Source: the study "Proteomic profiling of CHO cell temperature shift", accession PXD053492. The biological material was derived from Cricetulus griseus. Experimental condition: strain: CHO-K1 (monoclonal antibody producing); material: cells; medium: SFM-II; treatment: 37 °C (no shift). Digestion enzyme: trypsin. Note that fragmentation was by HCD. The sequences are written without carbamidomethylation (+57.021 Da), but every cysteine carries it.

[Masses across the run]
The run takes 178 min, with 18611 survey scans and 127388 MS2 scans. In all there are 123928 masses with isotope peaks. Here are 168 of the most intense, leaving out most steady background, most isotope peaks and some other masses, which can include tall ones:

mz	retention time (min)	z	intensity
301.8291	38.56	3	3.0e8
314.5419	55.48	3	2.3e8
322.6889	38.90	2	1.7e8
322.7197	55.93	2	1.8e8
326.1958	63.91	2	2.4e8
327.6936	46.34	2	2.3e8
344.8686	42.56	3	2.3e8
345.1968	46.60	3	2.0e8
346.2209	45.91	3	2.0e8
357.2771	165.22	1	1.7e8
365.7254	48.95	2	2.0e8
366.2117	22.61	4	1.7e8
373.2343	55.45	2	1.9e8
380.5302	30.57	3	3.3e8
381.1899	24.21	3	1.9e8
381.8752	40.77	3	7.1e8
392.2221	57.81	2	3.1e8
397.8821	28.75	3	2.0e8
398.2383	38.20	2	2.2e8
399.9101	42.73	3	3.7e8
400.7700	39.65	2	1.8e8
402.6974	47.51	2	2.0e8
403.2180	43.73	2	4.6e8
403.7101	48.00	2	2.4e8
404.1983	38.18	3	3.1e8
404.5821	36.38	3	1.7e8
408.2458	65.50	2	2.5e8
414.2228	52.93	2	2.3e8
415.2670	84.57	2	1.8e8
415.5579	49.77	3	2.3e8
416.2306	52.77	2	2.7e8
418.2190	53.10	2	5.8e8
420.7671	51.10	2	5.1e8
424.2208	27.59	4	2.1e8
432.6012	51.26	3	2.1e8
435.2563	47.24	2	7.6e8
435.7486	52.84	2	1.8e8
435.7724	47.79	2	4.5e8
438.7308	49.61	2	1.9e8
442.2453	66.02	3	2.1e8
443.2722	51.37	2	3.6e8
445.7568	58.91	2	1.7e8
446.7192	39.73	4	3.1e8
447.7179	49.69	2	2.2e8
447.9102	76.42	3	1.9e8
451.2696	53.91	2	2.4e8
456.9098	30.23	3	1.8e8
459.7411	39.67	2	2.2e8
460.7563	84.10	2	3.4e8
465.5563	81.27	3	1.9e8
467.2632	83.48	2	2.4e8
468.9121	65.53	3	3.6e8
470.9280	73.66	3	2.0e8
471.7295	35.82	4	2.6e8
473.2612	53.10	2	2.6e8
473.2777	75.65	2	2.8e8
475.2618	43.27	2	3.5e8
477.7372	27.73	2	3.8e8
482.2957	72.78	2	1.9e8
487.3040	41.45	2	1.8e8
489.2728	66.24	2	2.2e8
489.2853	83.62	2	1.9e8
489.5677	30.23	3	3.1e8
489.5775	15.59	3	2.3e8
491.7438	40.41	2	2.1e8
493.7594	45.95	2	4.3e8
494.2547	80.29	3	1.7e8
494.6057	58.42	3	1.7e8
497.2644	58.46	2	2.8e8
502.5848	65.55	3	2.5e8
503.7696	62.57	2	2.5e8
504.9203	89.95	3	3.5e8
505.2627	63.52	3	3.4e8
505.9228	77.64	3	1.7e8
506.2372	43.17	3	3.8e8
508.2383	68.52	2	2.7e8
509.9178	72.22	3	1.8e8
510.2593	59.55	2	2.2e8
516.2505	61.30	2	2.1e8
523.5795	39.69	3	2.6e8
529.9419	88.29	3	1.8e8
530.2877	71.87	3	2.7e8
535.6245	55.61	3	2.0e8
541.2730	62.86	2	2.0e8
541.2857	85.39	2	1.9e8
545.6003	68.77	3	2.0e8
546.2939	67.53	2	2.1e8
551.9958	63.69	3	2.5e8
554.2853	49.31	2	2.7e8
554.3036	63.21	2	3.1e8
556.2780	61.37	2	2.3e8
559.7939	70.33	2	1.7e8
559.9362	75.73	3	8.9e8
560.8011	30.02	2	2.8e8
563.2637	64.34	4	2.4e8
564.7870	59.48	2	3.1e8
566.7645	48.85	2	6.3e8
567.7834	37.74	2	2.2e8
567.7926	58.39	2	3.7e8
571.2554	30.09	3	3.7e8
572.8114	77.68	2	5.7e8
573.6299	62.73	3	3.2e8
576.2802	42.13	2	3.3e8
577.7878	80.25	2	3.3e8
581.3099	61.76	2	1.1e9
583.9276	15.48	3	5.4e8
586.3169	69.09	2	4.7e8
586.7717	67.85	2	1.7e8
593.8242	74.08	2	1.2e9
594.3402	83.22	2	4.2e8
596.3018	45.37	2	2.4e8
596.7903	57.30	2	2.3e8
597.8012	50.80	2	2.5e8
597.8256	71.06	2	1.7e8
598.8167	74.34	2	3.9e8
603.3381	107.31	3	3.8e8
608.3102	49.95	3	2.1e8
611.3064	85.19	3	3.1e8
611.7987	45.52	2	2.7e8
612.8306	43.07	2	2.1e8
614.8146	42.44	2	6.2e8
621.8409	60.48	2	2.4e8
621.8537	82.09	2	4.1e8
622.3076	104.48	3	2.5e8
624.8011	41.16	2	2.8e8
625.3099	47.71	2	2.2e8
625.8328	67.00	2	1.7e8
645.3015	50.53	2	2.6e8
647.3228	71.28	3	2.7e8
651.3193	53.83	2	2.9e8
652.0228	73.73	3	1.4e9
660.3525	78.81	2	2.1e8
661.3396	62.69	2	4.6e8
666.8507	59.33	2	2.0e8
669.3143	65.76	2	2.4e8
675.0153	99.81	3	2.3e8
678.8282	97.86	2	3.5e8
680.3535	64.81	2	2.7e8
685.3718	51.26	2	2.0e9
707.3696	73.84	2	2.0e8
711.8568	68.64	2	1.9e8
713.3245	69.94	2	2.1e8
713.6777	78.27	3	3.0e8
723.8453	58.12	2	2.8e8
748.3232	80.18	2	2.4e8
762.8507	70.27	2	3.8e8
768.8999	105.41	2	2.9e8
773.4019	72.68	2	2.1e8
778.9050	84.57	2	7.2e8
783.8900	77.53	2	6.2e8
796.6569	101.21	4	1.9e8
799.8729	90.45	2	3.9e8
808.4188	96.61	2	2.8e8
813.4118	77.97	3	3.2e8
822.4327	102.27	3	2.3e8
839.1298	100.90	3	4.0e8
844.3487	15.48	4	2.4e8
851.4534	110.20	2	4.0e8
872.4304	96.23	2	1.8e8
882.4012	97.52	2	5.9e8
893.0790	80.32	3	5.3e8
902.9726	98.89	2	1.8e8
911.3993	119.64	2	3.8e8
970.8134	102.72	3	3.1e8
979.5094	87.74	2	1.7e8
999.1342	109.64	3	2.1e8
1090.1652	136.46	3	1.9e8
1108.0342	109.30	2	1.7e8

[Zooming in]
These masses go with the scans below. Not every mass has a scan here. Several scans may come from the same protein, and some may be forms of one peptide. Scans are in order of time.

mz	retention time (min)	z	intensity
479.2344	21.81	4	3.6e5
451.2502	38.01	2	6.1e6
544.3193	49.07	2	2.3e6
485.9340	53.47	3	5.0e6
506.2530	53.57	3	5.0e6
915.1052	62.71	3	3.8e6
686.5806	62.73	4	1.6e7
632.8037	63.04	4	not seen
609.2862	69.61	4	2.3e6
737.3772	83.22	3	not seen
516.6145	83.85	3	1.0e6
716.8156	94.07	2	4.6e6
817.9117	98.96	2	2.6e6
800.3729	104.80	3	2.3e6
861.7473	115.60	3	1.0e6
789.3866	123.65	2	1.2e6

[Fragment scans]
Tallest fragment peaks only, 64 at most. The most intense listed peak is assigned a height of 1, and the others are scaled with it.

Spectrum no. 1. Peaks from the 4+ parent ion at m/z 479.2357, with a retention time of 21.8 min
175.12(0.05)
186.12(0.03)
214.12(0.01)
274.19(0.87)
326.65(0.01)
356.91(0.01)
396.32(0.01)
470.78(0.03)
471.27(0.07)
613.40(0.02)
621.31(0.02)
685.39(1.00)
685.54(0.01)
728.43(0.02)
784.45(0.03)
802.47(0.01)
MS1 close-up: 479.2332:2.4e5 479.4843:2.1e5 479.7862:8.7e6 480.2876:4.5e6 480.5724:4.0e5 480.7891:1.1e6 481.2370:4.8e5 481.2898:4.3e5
What each peak is: none made
Proposed sequence: none found

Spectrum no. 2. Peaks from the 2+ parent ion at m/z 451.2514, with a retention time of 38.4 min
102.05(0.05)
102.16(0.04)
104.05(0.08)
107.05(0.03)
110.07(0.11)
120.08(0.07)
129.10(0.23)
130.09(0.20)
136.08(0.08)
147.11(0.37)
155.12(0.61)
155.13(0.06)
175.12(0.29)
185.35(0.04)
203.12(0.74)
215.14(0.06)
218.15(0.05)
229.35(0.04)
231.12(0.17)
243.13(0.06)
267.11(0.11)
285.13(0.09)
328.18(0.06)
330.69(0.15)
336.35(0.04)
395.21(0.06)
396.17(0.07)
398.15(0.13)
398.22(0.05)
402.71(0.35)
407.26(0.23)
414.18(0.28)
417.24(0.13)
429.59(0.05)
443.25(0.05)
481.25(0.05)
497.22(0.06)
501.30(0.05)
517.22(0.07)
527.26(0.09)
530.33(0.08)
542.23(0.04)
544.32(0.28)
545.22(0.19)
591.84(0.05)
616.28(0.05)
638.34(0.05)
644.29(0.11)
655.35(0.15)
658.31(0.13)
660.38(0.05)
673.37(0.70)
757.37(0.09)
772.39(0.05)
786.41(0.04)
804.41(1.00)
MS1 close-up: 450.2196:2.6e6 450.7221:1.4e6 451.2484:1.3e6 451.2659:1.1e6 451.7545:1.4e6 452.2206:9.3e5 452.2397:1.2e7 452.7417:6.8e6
What each peak is: none made
Proposed sequence: no reliable match
Several fragments fit a peptide of similar m/z: VMEHFIK/2 at m/z 452.24, with y1 147.11; b2 231.12; y3 407.26; b4 497.22; y4 544.32; b5 644.29; y5 673.37; b6 757.37; y6 804.41

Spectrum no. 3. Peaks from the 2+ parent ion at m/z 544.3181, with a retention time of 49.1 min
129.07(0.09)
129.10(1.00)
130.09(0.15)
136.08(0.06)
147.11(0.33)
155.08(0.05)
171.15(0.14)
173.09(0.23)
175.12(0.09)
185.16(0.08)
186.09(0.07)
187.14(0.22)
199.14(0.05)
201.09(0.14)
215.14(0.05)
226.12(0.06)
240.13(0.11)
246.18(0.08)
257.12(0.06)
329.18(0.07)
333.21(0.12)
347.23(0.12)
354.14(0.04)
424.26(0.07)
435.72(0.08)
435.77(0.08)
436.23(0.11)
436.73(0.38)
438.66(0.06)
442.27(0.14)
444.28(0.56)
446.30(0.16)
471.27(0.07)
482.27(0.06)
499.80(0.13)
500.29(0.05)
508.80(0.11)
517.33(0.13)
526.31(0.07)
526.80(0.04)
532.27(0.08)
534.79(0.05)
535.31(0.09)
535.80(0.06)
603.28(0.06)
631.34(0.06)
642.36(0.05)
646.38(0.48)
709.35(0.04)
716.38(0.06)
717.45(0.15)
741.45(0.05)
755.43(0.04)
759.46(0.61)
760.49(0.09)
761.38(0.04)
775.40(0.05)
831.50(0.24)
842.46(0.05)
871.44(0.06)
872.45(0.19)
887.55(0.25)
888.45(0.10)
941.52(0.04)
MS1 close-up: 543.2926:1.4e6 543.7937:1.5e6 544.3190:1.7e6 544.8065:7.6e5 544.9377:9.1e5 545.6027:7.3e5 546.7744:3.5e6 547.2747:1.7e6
What each peak is: y1-H2O 129.10; y1-NH3 130.09; y1 147.11; a2 173.09; b2 201.09; y2 246.18; b3 329.18; y3 333.21; b4-H2O 424.26; y8-NH3^2 435.77; b4 442.27; y8^2 444.28; y4 446.30; b9^2 471.27; y9-H2O^2 499.80; y9-NH3^2 500.29; y9^2 508.80; y5 517.33; p-H2O^2 535.31; p-NH3^2 535.80; y6 646.38; y7-H2O 741.45; b7 755.43; y7 759.46; b8 842.46; y8 887.55; b9 941.52
Proposed sequence: AEKLEALSVK, probability 0.99

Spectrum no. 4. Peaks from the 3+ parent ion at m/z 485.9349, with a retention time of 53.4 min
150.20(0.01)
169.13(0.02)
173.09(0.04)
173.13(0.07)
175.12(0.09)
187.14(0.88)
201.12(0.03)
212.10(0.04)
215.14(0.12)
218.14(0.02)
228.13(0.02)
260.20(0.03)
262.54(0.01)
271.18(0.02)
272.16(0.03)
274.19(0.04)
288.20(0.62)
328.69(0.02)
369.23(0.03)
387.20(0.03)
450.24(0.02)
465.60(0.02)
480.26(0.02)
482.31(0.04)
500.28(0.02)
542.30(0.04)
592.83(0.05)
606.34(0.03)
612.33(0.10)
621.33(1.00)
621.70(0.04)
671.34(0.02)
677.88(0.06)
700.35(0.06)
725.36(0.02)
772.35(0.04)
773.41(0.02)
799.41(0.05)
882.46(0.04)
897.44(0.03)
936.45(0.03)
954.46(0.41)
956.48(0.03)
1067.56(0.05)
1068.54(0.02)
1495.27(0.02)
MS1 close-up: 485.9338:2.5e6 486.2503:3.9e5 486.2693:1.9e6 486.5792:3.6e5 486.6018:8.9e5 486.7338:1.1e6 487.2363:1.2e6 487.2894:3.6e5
What each peak is: internal-TA 173.09; y1 175.12; a2 187.14; b2 215.14; internal-IN 228.13; y2-NH3 271.18; b3 272.16; y2 288.20; y5^2 328.69; y7^2 450.24; p-NH3^3 480.26; y4 500.28; y9^2 542.30; y10^2 592.83; y11-H2O^2 612.33; y11^2 621.33; y12^2 677.88; y7-NH3 882.46
Proposed sequence: TLGTAINERPDLR, probability 0.99

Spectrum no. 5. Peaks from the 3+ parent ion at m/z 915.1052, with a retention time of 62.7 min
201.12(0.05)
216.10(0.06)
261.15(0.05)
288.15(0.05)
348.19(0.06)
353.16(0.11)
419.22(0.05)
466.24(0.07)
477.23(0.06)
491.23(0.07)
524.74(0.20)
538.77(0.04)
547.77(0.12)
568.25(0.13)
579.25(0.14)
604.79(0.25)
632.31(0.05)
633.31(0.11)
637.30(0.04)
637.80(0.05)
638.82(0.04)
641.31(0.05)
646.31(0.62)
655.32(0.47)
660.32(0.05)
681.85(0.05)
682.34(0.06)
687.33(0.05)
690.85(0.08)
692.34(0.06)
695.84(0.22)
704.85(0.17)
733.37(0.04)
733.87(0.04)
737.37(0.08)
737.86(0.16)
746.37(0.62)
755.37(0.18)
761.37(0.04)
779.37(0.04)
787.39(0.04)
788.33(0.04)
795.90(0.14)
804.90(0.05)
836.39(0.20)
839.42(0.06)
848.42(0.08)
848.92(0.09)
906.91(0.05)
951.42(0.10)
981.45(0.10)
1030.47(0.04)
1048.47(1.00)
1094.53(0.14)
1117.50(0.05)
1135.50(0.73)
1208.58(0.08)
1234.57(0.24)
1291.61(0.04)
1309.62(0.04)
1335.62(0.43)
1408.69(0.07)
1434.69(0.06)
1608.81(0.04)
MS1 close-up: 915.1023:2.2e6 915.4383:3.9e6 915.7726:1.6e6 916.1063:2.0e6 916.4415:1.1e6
What each peak is: internal-TV 201.12; b2 216.10; y3 261.15; internal-TVS 288.15; y4 348.19; b3 353.16; y5 419.22; b4 466.24; b9^2 491.23; y11^2 524.74; b10-H2O^2 538.77; b10^2 547.77; y12^2 568.25; y6 579.25; b11^2 604.79; b12-H2O^2 646.31; b12^2 655.32; b6 660.32; y7 692.34; b13-H2O^2 695.84; b13^2 704.85; a7 733.37; b14-H2O^2 746.37; b14^2 755.37; b7 761.37; y8 779.37; b15-H2O^2 795.90; b15^2 804.90; y9 836.39; b16-H2O^2 839.42; b16^2 848.42; b16^2 13C 848.92; y10 951.42; b9 981.45; y11-H2O 1030.47; y11 1048.47; b10 1094.53; y12-H2O 1117.50; y12 1135.50; b11 1208.58; y13 1234.57; b12-H2O 1291.61; b12 1309.62; y14 1335.62; b13 1408.69; y15 1434.69; b15 1608.81
Proposed sequence: TNHIGHTGYLNTVTVSPDGSLCASGGK, probability 0.99

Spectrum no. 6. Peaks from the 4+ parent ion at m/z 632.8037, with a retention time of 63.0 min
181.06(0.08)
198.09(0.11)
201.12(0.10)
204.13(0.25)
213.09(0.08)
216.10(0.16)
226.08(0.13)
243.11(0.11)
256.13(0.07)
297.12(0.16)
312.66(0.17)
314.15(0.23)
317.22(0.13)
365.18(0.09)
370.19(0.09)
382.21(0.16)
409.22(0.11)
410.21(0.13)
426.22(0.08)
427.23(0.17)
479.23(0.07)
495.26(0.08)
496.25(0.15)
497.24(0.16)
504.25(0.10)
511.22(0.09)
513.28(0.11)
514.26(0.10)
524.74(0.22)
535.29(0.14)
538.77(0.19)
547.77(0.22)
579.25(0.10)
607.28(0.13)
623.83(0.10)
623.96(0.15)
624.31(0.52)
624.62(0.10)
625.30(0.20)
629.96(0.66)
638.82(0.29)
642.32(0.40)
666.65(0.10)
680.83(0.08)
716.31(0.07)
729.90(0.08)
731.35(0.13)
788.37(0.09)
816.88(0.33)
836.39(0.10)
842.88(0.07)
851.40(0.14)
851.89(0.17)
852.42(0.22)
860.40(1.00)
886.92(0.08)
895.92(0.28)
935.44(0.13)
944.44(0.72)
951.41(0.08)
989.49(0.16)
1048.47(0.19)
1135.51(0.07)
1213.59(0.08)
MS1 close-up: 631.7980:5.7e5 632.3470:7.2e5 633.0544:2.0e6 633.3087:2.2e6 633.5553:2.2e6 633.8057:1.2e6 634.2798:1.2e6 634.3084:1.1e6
Compared with scan 5, this peptide measures about 215.11 Da lighter. Shared peaks include that scan's y6, y9, y10, y11, y11^2 and y12. Moved by the same mass, divided by the ion's charge: scan 5's b11^2 to 497.24 (b9^2 here), b12^2 to 547.77 (b10^2 here).
What each peak is: internal-ASG-H2O 198.09; y2 204.13; internal-ASG 216.10; b7^3 256.13; internal-IGHT 409.22; b9^2 497.24; y11^2 524.74; b10-H2O^2 538.77; b10^2 547.77; y6 579.25; b12-H2O^2 638.82; y17-NH3^2 816.88; y9 836.39; y10 951.41; y11 1048.47; y12 1135.51
Proposed sequence: HIGHTGYLNTVTVSPDGSLCASGGK, probability 0.90

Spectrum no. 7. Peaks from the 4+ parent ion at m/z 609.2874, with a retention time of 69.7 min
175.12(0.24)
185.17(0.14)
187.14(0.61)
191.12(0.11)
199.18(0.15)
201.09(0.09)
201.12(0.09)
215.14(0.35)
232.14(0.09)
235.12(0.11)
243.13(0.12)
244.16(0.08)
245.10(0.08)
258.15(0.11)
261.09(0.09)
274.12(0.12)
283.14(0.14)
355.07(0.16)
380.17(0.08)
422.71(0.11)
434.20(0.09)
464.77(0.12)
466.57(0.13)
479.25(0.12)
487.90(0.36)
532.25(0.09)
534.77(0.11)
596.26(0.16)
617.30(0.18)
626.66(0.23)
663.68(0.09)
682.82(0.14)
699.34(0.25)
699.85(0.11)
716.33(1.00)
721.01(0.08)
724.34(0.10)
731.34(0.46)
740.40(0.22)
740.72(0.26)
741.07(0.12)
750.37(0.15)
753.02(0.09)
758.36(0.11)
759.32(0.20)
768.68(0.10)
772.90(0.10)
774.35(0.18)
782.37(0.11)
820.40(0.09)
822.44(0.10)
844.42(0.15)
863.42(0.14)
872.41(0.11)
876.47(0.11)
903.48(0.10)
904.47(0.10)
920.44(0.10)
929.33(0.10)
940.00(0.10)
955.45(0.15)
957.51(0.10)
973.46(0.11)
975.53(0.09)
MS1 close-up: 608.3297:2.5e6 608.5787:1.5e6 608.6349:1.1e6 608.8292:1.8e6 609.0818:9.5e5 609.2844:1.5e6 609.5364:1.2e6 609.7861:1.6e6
What each peak is: y1 175.12; internal-IT-CO 187.14; internal-IT 215.14; internal-EL 243.13; b2 274.12; b6^2 380.17; y8^2 422.71; y4 434.20; y9^2 479.25; y13^3 487.90; y10-H2O^2 534.77; b5 596.26; y11^2 617.30; y12^2 682.82; y7 716.33; y19^3 721.01; y13^2 731.34; b6 759.32; y20^3 774.35; y8 844.42; b7 872.41; b8-H2O 955.45; y9 957.51; b8 973.46
Proposed sequence: ICANHYITPMM(ox)ELKPNAGSDR, probability 0.95; else ICANHYITPM(ox)MELKPNAGSDR, probability 0.05
Too few site-determining ions to place the modification firmly.

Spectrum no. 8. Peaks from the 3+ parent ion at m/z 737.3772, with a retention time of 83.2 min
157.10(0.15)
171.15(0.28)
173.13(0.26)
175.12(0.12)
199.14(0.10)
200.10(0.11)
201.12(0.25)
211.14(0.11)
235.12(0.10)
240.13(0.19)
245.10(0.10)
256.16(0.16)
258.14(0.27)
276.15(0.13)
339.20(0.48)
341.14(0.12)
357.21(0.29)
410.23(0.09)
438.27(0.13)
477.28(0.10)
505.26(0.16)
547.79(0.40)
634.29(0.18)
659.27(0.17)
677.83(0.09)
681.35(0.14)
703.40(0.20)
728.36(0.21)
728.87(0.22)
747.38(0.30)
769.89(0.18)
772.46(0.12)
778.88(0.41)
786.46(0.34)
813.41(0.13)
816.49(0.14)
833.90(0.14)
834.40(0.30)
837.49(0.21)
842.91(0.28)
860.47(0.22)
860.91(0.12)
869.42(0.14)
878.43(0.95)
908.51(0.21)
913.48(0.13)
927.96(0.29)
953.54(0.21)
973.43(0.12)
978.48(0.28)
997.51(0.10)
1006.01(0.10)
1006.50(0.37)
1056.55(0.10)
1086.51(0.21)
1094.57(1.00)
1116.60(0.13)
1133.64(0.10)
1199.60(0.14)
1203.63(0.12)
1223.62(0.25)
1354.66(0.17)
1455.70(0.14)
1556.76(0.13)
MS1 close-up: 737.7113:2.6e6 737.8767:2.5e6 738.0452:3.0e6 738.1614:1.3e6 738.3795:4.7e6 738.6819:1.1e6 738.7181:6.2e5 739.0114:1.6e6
What each peak is: a2 171.15; y1 175.12; b2 199.14; b3 256.16; y14^2 769.89; y15^2 813.41; y8 878.43; y17^2 913.48; b10 953.54; y19-H2O^2 997.51; y19^2 1006.50
Proposed sequence: VVGESLSPALHLQ(deam)LEESTGSR, probability 0.75; else something else, probability 0.25

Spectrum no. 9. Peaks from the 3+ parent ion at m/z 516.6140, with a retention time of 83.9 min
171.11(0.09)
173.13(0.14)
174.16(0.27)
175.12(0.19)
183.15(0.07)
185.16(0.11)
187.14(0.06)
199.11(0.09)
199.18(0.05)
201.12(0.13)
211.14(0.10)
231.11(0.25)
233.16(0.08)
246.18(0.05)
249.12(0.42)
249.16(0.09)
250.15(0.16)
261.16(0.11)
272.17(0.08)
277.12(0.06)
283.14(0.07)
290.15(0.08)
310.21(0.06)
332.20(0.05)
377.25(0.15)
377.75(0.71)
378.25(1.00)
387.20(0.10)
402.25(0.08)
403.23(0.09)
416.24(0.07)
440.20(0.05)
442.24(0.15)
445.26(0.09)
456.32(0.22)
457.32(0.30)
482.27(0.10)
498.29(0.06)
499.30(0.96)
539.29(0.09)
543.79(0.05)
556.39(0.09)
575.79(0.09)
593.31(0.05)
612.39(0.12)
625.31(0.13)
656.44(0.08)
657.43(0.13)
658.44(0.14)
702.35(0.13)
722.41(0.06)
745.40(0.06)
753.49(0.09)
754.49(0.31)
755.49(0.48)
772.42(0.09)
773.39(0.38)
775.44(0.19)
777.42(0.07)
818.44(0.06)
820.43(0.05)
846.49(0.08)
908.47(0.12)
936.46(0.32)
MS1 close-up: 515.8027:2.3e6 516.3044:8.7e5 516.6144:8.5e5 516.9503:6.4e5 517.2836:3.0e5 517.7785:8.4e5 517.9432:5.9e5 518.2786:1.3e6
What each peak is: y1 175.12; y4^2 250.15; b7^2 387.20; y3 402.25; b4 442.24; y4-NH3 482.27; y4 499.30; b5 539.29; y5 612.39; b6 702.35; b7 773.39; y6 775.44; y7 846.49; a8 908.47; b8 936.46
Proposed sequence: GRLDPYAYIPLNR, probability 0.99

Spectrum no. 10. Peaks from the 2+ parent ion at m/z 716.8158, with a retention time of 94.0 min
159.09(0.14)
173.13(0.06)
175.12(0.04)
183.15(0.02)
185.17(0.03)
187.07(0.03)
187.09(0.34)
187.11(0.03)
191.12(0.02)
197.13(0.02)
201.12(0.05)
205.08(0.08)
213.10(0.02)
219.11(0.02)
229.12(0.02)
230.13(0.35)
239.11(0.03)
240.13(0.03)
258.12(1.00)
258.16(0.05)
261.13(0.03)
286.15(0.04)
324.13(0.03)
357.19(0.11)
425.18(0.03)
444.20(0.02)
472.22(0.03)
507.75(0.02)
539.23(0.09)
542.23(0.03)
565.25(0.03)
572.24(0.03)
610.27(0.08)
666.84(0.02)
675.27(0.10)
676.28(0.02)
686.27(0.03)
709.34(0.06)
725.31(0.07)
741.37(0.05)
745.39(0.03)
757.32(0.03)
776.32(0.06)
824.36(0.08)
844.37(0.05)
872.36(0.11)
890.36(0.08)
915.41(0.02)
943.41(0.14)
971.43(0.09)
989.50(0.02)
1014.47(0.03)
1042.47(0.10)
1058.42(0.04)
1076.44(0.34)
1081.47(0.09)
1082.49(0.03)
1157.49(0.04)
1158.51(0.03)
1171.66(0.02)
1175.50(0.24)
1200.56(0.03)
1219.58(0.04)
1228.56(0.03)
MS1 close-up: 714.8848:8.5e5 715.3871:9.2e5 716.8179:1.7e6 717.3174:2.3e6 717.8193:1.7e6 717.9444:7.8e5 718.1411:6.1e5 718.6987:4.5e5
What each peak is: imm. W 159.09; y2-H2O 187.07; y2 205.08; a2 230.13; internal-TH 239.11; b2 258.12; internal-WV-CO 258.16; internal-WV 286.15; internal-HAD 324.13; b3 357.19; internal-THAD 425.18; internal-WNTH 539.23; y6 675.27; y7 776.32; y8 890.36; y9-H2O 1058.42; y9 1076.44; b9 1081.47; y10-H2O 1157.49; y10 1175.50; a10 1200.56; b10 1228.56
Proposed sequence: AWVWNTHADFAD, probability 0.99

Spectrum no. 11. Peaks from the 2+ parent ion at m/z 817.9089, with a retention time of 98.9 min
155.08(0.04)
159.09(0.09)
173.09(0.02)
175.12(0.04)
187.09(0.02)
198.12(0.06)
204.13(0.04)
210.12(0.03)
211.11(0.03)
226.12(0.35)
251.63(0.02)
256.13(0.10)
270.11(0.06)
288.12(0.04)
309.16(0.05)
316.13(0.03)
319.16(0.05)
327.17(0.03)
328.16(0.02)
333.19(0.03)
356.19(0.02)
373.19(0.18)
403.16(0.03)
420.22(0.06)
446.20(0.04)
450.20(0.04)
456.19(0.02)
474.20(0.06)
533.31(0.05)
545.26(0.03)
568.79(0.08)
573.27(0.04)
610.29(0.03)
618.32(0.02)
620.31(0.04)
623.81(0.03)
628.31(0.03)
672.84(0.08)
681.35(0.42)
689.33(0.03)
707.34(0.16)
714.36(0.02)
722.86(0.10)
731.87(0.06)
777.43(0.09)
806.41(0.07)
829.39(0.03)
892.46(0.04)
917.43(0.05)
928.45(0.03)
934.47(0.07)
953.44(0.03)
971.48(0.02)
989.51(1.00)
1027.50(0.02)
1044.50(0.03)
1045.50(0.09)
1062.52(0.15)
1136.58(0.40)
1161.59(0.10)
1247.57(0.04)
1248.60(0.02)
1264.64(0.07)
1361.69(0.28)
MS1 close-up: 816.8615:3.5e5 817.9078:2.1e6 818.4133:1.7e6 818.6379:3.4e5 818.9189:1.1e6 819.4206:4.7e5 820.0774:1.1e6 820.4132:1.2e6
What each peak is: b2-H2O 155.08; b2 173.09; y1 175.12; internal-PQ-CO 198.12; internal-PQ 226.12; b3-H2O 256.13; internal-TPQ-H2O 309.16; internal-TPQ 327.17; y3 333.19; internal-PQF 373.19; y4 420.22; y5 533.31; y10^2 568.79; y11-H2O^2 623.81; b6-H2O 628.31; y12-NH3^2 672.84; y12^2 681.35; y13-H2O^2 722.86; y13^2 731.87; y7 777.43; y8 892.46; y9 989.51; y10 1136.58; y11 1264.64; y12 1361.69
Proposed sequence: ATTPQFPDMILSASR, probability 0.99

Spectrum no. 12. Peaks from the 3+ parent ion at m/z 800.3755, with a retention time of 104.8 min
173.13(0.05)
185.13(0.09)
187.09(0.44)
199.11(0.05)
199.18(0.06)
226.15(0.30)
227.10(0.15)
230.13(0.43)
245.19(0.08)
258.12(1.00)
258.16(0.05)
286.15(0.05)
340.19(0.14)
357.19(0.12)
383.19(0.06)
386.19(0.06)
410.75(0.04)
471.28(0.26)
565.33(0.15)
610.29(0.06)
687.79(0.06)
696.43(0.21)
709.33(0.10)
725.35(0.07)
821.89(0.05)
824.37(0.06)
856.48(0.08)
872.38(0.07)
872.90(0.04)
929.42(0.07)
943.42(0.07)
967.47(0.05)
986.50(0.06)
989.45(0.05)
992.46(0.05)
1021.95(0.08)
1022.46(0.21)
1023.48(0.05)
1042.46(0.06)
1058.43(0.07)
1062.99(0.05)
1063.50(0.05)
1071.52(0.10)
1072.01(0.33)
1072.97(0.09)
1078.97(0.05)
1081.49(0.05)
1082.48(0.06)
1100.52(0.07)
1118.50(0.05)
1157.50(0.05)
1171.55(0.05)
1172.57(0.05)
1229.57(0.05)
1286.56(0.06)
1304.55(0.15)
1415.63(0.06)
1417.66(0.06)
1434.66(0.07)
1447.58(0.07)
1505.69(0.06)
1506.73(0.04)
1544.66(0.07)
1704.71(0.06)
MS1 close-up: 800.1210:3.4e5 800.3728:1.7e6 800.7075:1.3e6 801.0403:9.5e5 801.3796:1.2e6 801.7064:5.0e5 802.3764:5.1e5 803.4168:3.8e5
Relative to scan 10, this peptide measures about 966.49 Da heavier. Shared peaks include scan 10's b2, b3 and b9. Shifted by that mass: that scan's y2 to 1171.55 (y10 here).
What each peak is: a2 230.13; y2 245.19; b2 258.12; internal-PEL 340.19; b3 357.19; internal-CPK 386.19; y4 471.28; internal-PKPEL 565.33; y6 696.43; y17^2 1021.95; y18-NH3^2 1062.99; b9 1081.49; y9 1100.52; y10 1171.55; y12-H2O 1415.63
Proposed sequence: AWVWNTHADFADECPKPELL, probability 0.90

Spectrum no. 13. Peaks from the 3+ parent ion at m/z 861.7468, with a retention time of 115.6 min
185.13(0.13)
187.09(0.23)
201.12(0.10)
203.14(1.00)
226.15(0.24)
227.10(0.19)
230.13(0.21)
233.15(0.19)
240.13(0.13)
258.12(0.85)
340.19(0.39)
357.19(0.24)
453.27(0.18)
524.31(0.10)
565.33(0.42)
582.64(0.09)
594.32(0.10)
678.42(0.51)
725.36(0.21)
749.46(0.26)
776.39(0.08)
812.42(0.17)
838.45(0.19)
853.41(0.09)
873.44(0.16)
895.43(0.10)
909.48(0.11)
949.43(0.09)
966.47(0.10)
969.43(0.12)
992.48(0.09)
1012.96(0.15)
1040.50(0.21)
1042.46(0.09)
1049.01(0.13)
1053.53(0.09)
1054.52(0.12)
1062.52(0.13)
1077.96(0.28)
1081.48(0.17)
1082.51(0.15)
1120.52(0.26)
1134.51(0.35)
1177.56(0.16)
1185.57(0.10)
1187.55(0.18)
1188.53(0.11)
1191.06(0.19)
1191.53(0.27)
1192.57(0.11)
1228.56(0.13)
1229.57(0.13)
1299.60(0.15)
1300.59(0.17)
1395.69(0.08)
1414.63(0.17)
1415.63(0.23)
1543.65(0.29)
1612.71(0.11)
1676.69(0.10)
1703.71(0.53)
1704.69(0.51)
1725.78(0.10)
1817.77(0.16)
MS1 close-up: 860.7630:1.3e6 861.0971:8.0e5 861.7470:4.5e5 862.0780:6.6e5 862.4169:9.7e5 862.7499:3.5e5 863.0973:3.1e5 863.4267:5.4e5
Compared with scan 12, the neutral mass is about 184.11 Da heavier. The peaks in common include scan 12's b2, b3 and b9.
What each peak is: y2-H2O 185.13; y2 203.14; a2 230.13; b2 258.12; internal-PEL 340.19; b3 357.19; internal-PELL 453.27; internal-PELLA 524.31; internal-PKPEL 565.33; b7 895.43; b8-NH3 949.43; b8 966.47; b18^2 1077.96; b9 1081.48; b19^2 1134.51; b20^2 1191.06; b10 1228.56; b10 13C 1229.57; b11 1299.60; b12 1414.63; b12 13C 1415.63; b13 1543.65; b14 1703.71
Proposed sequence: AWVWNTHADFADECPKPELLAI, probability 0.99

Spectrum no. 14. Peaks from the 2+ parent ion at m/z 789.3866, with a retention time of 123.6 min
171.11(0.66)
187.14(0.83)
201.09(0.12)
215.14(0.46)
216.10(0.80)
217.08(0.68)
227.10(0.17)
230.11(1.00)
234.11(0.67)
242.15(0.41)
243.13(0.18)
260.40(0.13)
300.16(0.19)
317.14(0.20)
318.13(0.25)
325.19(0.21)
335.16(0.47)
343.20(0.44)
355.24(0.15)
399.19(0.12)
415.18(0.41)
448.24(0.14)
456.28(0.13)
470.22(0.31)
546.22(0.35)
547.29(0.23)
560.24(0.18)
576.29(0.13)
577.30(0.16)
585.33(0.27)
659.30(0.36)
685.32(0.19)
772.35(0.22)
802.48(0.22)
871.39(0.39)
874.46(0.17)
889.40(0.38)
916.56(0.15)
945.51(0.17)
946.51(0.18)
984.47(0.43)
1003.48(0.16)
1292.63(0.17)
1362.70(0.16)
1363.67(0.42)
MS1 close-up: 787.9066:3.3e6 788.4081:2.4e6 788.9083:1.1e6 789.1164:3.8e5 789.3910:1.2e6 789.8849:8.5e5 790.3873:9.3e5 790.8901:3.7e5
What each peak is: b2 171.11; internal-TL-CO 187.14; internal-TL 215.14; y2-H2O 216.10; y2-NH3 217.08; internal-TQ 230.11; y2 234.11; internal-LQ 242.15; internal-LE 243.13; b3 300.16; y3-H2O 317.14; y3-NH3 318.13; internal-TLQ-H2O 325.19; y3 335.16; internal-TLQ 343.20; internal-LQI 355.24; b4 415.18; y4 448.24; internal-TLQI 456.28; b5 546.22; y5 576.29; b6 659.30; b8-H2O 871.39; b8 889.40; b9-H2O 984.47
Proposed sequence: AVEDMLETLQITQS, probability 0.99

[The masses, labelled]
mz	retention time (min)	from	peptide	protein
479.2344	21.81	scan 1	unlabelled	-
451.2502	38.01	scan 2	unlabelled	-
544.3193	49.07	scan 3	AEKLEALSVK	Ran-specific GTPase-activating protein (A0A061I7C8)
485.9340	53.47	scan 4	TLGTAINERPDLR	RRP12-like protein (G3GZW7)
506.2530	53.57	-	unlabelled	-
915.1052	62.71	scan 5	TNHIGHTGYLNTVTVSPDGSLCASGGK	Rack1
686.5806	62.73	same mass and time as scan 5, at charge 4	TNHIGHTGYLNTVTVSPDGSLCASGGK	Rack1
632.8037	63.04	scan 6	HIGHTGYLNTVTVSPDGSLCASGGK	Rack1
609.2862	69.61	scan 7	ICANHYITPMM(ox)ELKPNAGSDR (site uncertain)	Ran-specific GTPase-activating protein (A0A061I7C8)
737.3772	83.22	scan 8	VVGESLSPALHLQ(deam)LEESTGSR (uncertain)	SPTLC1, if the peptide is right
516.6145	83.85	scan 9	GRLDPYAYIPLNR	RRP12-like protein (G3GZW7)
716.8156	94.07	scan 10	AWVWNTHADFAD	Ran-specific GTPase-activating protein (A0A061I7C8)
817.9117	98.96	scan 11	ATTPQFPDMILSASR	Rack1
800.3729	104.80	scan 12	AWVWNTHADFADECPKPELL	Ran-specific GTPase-activating protein (A0A061I7C8)
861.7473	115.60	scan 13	AWVWNTHADFADECPKPELLAI	Ran-specific GTPase-activating protein (A0A061I7C8)
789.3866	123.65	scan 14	AVEDMLETLQITQS	Emc2

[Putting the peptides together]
- Scans 3, 7, 10, 12 and 13: 5 peptides of Ran-specific GTPase-activating protein (H671_4g12087, A0A061I7C8). These scans cover residues 116-158 and 198-207 of its 221 residues.
- Scans 4 and 9: 2 peptides of RRP12-like protein (I79_003416, G3GZW7). These scans cover residues 744-756 and 1339-1351 of its 1390 residues.
- Scans 5, 6 and 11: 3 peptides of Small ribosomal subunit protein RACK1 (Rack1, A0A8C2MBB0). These scans cover residues 22-36 and 186-212 of its 317 residues.